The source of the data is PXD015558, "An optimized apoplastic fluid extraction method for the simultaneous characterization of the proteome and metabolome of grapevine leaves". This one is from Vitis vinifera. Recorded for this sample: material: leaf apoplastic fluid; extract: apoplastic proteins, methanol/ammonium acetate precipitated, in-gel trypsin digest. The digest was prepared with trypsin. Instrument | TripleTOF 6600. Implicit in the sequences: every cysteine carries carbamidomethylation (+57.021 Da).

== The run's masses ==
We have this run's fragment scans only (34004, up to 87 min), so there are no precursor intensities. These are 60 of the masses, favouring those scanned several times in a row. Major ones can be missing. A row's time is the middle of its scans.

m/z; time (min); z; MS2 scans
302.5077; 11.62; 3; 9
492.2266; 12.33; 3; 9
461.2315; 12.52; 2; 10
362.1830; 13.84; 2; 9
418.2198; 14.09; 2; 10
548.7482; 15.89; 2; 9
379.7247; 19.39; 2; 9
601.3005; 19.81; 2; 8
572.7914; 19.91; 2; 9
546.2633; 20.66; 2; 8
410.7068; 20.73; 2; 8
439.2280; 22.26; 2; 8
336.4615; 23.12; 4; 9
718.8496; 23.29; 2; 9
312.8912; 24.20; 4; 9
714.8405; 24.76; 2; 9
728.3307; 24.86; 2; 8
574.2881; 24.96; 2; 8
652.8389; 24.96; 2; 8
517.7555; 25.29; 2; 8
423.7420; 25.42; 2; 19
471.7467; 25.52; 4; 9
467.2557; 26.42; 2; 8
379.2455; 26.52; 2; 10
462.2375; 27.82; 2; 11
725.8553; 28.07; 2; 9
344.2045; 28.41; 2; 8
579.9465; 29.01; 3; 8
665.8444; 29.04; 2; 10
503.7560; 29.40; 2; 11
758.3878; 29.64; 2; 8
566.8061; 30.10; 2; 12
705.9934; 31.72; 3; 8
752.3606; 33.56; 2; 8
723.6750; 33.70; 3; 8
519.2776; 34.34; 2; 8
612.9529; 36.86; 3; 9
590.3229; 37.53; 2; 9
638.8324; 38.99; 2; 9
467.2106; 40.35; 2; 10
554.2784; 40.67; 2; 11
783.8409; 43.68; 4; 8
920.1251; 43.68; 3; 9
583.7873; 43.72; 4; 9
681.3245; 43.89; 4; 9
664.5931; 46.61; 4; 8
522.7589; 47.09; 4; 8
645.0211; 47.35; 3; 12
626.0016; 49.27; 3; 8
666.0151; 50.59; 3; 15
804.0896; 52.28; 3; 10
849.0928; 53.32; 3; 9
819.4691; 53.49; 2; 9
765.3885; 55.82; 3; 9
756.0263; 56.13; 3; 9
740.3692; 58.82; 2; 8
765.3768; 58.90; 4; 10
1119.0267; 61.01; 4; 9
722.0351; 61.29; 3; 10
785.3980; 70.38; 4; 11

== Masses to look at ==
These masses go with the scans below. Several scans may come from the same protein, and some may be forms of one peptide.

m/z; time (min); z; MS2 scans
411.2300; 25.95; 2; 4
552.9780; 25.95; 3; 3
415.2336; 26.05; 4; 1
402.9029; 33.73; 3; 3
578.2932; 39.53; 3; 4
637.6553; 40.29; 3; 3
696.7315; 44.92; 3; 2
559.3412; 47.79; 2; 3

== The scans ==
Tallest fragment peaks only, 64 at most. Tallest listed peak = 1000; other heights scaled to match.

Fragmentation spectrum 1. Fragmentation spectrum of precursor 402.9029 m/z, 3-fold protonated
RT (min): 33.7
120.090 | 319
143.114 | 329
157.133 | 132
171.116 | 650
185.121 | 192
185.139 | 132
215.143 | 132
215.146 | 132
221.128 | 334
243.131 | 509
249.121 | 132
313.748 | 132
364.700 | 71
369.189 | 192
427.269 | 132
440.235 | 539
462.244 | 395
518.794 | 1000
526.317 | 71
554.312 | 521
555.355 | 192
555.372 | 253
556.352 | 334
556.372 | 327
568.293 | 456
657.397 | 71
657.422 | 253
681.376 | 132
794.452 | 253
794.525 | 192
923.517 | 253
Best hit: VALELLQAGHR [99%]
Source protein: Rhodanese-like domain-containing protein 15, chloroplastic (STR15_0, A0A438EVM6)
Fragment ions: 518.794: y9²⁺ | 171.116: b2 | 440.235: y4 | 554.312: y10²⁺ | 243.131: internal LE | 568.293: y5 | 462.244: y8²⁺ | 143.114: a2 | 794.452: y7 | 923.517: y8 | 369.189: y3 | 681.376: y6 | 526.317: b5

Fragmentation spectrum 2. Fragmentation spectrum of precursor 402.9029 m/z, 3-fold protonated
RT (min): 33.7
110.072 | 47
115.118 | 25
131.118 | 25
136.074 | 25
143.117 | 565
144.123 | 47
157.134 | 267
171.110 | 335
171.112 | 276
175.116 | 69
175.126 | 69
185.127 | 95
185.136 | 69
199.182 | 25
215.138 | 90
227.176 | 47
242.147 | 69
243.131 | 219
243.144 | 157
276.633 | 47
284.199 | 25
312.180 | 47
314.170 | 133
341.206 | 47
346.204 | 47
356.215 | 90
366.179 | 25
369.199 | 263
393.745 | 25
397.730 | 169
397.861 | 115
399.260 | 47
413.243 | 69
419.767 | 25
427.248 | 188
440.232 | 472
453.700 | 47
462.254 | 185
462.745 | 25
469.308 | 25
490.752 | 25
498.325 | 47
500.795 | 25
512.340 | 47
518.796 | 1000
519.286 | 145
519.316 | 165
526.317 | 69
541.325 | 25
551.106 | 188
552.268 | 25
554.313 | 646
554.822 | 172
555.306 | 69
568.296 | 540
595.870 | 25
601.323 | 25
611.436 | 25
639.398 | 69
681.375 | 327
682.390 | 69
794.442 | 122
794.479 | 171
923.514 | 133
The same precursor as scan 1 and at about the same time. Shared peaks include scan 1's y3, y4, y5, y6, y8, y8²⁺, y9²⁺ and y10²⁺.
Best hit: VALELLQAGHR [99%]
Source protein: Rhodanese-like domain-containing protein 15, chloroplastic (STR15_0, A0A438EVM6)
Fragment ions: 518.796: y9²⁺ | 554.313: y10²⁺ | 143.117: a2 | 568.296: y5 | 440.232: y4 | 681.375: y6 | 171.112: b2 | 157.134: internal AL-CO | 369.199: y3 | 243.131: internal LE | 427.248: internal ALEL | 462.254: y8²⁺ | 554.822: y10²⁺ M+1 | 794.479: y7 | 397.730: y7²⁺ | 314.170: internal ALE | 923.514: y8 | 185.127: internal AL | 215.138: internal LE-CO | 356.215: internal LEL | 175.116: y1 | 242.147: internal LQ | 413.243: b4 | 526.317: b5 | 639.398: b6 | 110.072: H immonium | 144.123: a2 M+1 | 227.176: internal LL | 312.180: y2 | 341.206: y6²⁺ | 346.204: y9³⁺ | 498.325: a5 | 199.182: internal LL-CO | 284.199: b3

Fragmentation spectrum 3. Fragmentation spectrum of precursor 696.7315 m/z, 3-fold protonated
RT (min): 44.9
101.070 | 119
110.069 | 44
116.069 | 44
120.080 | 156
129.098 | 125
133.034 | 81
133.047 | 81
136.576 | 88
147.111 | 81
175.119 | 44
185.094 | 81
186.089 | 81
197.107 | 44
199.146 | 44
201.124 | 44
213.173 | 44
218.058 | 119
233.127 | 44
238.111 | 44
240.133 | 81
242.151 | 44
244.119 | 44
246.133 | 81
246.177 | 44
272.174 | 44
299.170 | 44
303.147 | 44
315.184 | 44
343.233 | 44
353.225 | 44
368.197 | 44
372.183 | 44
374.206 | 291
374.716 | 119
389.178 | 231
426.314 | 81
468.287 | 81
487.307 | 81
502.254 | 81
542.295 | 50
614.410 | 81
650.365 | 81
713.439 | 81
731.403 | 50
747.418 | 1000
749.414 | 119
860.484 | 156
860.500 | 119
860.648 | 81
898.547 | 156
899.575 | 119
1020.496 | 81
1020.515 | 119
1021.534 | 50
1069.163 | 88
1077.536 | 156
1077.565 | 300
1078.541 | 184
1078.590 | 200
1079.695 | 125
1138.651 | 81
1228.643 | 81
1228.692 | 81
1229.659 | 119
Best hit: KVVVTSVGQIGCIPYQLAR [99%]
Source protein: GDSL esterase/lipase (VvCHDp001180_1, A0A438H072)
Fragment ions: 747.418: y6 | 1077.565: y9 | 374.206: y6²⁺ | 389.178: internal PYQ | 898.547: b9 | 101.070: Q immonium | 860.500: y7 | 1020.515: y8 | 426.314: b4 | 487.307: y4 | 502.254: y8-NH3²⁺ | 614.410: b6 | 650.365: y5 | 713.439: b7 | 1228.692: b12 | 1021.534: y8 M+1 | 175.119: y1 | 299.170: internal GQI

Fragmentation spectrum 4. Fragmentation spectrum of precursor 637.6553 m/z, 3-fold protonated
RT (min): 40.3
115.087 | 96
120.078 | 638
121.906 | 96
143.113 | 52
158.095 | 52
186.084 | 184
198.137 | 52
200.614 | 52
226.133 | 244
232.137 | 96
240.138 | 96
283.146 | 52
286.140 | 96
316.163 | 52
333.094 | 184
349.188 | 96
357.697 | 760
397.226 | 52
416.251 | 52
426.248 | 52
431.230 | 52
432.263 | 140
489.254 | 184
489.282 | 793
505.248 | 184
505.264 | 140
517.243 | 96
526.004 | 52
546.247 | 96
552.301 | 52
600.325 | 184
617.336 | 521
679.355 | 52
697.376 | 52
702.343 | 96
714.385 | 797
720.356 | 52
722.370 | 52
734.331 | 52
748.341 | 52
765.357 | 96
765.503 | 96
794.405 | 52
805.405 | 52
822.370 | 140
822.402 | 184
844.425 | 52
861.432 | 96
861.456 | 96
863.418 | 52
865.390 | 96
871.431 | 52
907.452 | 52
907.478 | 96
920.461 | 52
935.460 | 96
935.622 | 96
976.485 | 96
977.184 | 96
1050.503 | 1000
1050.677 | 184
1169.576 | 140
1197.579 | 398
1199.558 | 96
Best hit: ANYRPYGIDFPQGVTGR [99%]
Source protein: GDSL esterase/lipase (VvCHDp001180_1, A0A438H072)
Fragment ions: 1050.503: b9 | 714.385: y7 | 489.282: y5 | 357.697: y7²⁺ | 617.336: y6 | 1197.579: b10 | 186.084: b2 | 505.248: b4 | 600.325: y6-NH3 | 822.402: b7 | 432.263: y4 | 1169.576: a10 | 232.137: y2 | 286.140: internal GID | 349.188: y7-NH3²⁺ | 517.243: b9-NH3²⁺ | 546.247: internal PYGID | 765.357: b6 | 861.456: y8 | 907.478: a8 | 935.460: b8 | 976.485: y9 | 158.095: a2 | 316.163: y3-NH3 | 431.230: y8²⁺ | 697.376: y7-NH3 | 748.341: b6-NH3 | 844.425: y8-NH3 | 863.418: y15²⁺ | 920.461: y16²⁺

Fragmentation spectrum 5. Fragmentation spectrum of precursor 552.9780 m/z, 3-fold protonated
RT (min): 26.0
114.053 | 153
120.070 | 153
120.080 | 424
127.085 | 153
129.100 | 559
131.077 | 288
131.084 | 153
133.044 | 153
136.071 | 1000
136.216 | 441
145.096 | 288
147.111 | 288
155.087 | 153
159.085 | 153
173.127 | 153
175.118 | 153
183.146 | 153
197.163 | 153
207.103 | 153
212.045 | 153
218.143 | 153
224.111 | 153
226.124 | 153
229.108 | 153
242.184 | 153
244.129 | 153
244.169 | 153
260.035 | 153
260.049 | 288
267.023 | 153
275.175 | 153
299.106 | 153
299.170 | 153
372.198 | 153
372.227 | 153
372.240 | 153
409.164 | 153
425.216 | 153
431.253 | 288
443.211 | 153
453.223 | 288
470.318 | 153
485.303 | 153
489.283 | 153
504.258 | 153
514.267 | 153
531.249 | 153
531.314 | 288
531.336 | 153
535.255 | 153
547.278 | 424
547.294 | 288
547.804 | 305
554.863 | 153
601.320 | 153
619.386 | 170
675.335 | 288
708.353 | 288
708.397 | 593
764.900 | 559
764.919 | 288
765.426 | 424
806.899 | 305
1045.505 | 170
Best hit: KLVDRFNNGQLPGAK [99%]
Source protein: GDSL esterase/lipase (VvCHDp001180_1, A0A438H072)
Fragment ions: 129.100: y1-H2O | 120.080: F immonium | 765.426: y14²⁺ M+1 | 147.111: y1 | 547.294: prec-NH3³⁺ | 708.353: y13²⁺ | 764.919: y14²⁺ | 1045.505: y10 | 218.143: y2 | 242.184: b2 | 275.175: y3 | 372.227: y4 | 485.303: y5 | 514.267: b9-NH3²⁺ | 601.320: y11²⁺

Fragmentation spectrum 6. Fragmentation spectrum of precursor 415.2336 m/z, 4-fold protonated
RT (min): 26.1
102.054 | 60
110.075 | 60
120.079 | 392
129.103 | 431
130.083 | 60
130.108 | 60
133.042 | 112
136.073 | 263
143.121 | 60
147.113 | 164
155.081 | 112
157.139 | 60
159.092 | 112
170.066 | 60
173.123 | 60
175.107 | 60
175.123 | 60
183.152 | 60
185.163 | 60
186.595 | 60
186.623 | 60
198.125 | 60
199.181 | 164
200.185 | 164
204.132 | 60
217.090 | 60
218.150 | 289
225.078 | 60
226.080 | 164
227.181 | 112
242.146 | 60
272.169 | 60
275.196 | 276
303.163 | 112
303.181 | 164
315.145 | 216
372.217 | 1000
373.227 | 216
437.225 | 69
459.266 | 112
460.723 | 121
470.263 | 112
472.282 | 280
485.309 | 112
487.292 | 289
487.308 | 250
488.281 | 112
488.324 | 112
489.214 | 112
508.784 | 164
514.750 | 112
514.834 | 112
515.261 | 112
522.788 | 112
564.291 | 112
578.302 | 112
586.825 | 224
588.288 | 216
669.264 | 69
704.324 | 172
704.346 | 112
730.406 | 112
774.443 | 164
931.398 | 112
Best hit: KLVDRFNNGQLPGAK selected as M+1 [40%] / KLVDRFNN[Deamidated]GQLPGAK [20%] / another sequence or form [40%]
Source protein: GDSL esterase/lipase (VvCHDp001180_1, A0A438H072), if the peptide is right
Fragment ions for the first candidate: 372.217: y4 | 129.103: y1-H2O | 120.079: F immonium | 218.150: y2 | 586.825: b10²⁺ | 373.227: y4 M+1 | 147.113: y1 | 485.309: y5 | 514.750: y10-NH3²⁺ | 515.261: y10-NH3²⁺ M+1 | 522.788: b9²⁺ | 578.302: b10-NH3²⁺ | 130.083: y1-NH3 | 130.108: y1-H2O M+1 | 186.623: y4²⁺

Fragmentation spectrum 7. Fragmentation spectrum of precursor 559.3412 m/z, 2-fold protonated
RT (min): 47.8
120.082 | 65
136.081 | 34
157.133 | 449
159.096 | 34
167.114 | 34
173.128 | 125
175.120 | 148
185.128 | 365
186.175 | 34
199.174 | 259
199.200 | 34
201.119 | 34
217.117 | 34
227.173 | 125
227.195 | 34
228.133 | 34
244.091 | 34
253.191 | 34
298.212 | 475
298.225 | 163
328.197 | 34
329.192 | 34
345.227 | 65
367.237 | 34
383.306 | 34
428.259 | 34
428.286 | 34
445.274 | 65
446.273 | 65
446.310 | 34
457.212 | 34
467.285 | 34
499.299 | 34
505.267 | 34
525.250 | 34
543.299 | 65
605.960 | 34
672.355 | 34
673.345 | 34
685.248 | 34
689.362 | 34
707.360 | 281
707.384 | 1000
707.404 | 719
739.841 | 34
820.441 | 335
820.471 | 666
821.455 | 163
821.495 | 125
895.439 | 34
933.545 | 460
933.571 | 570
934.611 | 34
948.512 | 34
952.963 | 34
Best hit: AIILFNTGLR [99%]
Source protein: GDSL esterase/lipase (VvCHDp001180_1, A0A438H072)
Fragment ions: 707.384: y6 | 820.471: y7 | 298.212: b3 | 933.545: y8 | 157.133: a2 | 185.128: b2 | 175.120: y1 | 227.173: internal II | 120.082: F immonium | 345.227: y3 | 446.273: y4 | 543.299: y5-NH3 | 167.114: b2-H2O | 328.197: y3-NH3 | 428.259: y4-H2O | 467.285: y8²⁺ | 689.362: y6-H2O

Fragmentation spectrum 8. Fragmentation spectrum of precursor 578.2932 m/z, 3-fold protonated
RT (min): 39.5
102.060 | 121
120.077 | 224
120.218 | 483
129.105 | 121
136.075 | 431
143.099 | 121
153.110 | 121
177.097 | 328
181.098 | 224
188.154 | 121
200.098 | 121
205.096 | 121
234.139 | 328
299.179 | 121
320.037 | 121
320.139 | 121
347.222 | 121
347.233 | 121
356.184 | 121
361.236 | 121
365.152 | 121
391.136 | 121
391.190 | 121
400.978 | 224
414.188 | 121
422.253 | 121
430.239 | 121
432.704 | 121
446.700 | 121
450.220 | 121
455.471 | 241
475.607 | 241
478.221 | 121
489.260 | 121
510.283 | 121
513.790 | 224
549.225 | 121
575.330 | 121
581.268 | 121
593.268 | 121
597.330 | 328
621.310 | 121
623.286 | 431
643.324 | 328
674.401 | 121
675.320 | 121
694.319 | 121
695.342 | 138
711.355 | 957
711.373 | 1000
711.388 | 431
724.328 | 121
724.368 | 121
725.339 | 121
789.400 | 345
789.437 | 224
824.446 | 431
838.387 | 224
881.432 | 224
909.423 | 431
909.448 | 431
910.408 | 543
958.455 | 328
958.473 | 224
Best hit: FFRGDTNALNSYLSK [99%]
Source protein: GDSL esterase/lipase (VvCHDp001180_1, A0A438H072)
Fragment ions: 711.373: y6 | 711.355: y13-NH3²⁺ | 136.075: Y immonium | 623.286: b5 | 824.446: y7 | 909.423: b8 | 234.139: y2 | 597.330: y5 | 120.077: a1 | 838.387: b7 | 881.432: a8 | 347.233: y3 | 356.184: y6²⁺ | 446.700: b8-NH3²⁺ | 478.221: internal LNSY | 510.283: y4 | 694.319: y6-NH3 | 724.328: b6

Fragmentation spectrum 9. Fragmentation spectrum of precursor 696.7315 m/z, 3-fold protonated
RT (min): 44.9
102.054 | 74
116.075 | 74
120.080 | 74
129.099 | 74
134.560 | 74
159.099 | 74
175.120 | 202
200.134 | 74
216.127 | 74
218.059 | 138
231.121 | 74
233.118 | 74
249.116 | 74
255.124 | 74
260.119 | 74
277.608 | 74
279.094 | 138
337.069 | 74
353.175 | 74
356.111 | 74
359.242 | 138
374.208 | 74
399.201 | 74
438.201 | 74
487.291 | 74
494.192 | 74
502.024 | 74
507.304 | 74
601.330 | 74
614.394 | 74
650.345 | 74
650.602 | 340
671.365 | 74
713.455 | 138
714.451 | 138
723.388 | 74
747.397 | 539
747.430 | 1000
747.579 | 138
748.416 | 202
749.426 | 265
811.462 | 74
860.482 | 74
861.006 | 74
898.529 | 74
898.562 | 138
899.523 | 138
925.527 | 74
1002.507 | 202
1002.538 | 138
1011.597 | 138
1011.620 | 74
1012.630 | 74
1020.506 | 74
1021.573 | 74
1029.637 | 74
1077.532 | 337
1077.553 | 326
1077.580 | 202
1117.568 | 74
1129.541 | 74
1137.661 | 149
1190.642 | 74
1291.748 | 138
The same precursor as scan 3 and at about the same time. The peaks in common include scan 3's b7, b9, y1, y6, y6²⁺, y7, y8 and y9.
Best hit: KVVVTSVGQIGCIPYQLAR [99%]
Source protein: GDSL esterase/lipase (VvCHDp001180_1, A0A438H072)
Fragment ions: 747.430: y6 | 1077.553: y9 | 175.120: y1 | 359.242: y3 | 713.455: b7 | 374.208: y6²⁺ | 487.291: y4 | 614.394: b6 | 650.345: y5 | 671.365: b13²⁺ | 860.482: y7 | 898.529: b9 | 1011.620: b10 | 1012.630: b10 M+1 | 1020.506: y8 | 1190.642: y10

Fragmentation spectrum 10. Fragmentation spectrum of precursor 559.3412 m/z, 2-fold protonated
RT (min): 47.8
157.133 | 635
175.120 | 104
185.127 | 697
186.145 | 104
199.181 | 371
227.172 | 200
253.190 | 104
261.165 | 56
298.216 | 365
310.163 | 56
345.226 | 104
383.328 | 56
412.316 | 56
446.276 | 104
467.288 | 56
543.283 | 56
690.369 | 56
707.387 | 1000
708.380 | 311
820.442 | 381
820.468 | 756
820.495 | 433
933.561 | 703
Same precursor as scan 7 and at about the same time. Shared peaks include that scan's b3, y1, y3, y4, y6, y7, y8 and y8²⁺.
Best hit: AIILFNTGLR [99%]
Source protein: GDSL esterase/lipase (VvCHDp001180_1, A0A438H072)
Fragment ions: 707.387: y6 | 820.468: y7 | 933.561: y8 | 185.127: b2 | 157.133: a2 | 298.216: b3 | 708.380: y6 M+1 | 175.120: y1 | 345.226: y3 | 446.276: y4 | 261.165: internal LF | 467.288: y8²⁺ | 543.283: y5-NH3 | 690.369: y6-NH3

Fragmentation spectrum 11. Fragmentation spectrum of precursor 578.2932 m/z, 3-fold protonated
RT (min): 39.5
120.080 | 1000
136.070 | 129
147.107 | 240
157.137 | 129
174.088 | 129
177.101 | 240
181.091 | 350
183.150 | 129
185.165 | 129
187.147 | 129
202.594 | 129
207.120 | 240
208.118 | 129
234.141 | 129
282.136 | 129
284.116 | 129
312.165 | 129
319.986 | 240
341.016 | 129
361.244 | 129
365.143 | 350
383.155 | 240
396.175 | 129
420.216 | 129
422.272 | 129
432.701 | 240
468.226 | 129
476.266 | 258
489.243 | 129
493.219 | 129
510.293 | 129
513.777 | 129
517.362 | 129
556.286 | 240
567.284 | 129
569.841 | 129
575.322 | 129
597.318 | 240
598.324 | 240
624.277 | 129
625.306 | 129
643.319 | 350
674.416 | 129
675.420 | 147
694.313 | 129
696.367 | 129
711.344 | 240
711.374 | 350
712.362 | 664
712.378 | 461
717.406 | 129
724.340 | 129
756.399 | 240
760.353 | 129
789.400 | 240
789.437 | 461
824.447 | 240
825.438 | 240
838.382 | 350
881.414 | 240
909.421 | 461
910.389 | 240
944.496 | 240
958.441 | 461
Same precursor as scan 8 and at about the same time. Shared peaks include that scan's b6, b7, b8, y2, y4, y5, y6 and y7.
Best hit: FFRGDTNALNSYLSK [99%]
Source protein: GDSL esterase/lipase (VvCHDp001180_1, A0A438H072)
Fragment ions: 120.080: F immonium | 909.421: b8 | 365.143: internal NSY | 711.374: y6 | 838.382: b7 | 147.107: y1 | 597.318: y5 | 711.344: y13-NH3²⁺ | 824.447: y7 | 825.438: y7 M+1 | 881.414: a8 | 234.141: y2 | 510.293: y4 | 724.340: b6

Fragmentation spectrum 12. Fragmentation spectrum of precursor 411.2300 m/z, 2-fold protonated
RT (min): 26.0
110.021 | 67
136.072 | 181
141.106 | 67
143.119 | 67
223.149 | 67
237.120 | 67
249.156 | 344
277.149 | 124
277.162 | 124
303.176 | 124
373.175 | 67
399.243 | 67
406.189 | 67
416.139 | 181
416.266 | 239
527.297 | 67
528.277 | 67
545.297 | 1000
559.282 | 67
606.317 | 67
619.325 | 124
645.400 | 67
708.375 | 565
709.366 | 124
Best hit: LYELGAR [98%]
Source protein: GDSL esterase/lipase (VvCHDp001180_1, A0A438H072)
Fragment ions: 545.297: y5 | 708.375: y6 | 249.156: a2 | 416.266: y4 | 136.072: Y immonium | 277.149: b2 | 303.176: y3 | 399.243: y4-NH3 | 406.189: b3 | 527.297: y5-H2O | 528.277: y5-NH3

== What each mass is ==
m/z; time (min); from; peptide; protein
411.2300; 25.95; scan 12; LYELGAR; GDSL esterase/lipase (A0A438H072)
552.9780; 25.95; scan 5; KLVDRFNNGQLPGAK; GDSL esterase/lipase (A0A438H072)
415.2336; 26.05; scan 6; KLVDRFNNGQLPGAK selected as M+1 (only a guess); GDSL esterase/lipase (A0A438H072), if the peptide is right
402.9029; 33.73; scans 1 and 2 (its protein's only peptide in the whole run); VALELLQAGHR; Rhodanese-like domain-containing protein 15, chloroplastic (A0A438EVM6) (rests on one peptide)
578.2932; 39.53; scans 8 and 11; FFRGDTNALNSYLSK; GDSL esterase/lipase (A0A438H072)
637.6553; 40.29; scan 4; ANYRPYGIDFPQGVTGR; GDSL esterase/lipase (A0A438H072)
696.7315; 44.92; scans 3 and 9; KVVVTSVGQIGCIPYQLAR; GDSL esterase/lipase (A0A438H072)
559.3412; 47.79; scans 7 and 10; AIILFNTGLR; GDSL esterase/lipase (A0A438H072)

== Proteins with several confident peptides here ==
- Scans 3, 4, 5, 7, 8, 9, 10, 11 and 12: 6 peptides of GDSL esterase/lipase (VvCHDp001180_1, A0A438H072). These scans cover residues 56-72, 159-173, 221-246 and 261-285 of its 379 residues. Scan 6 may belong here too.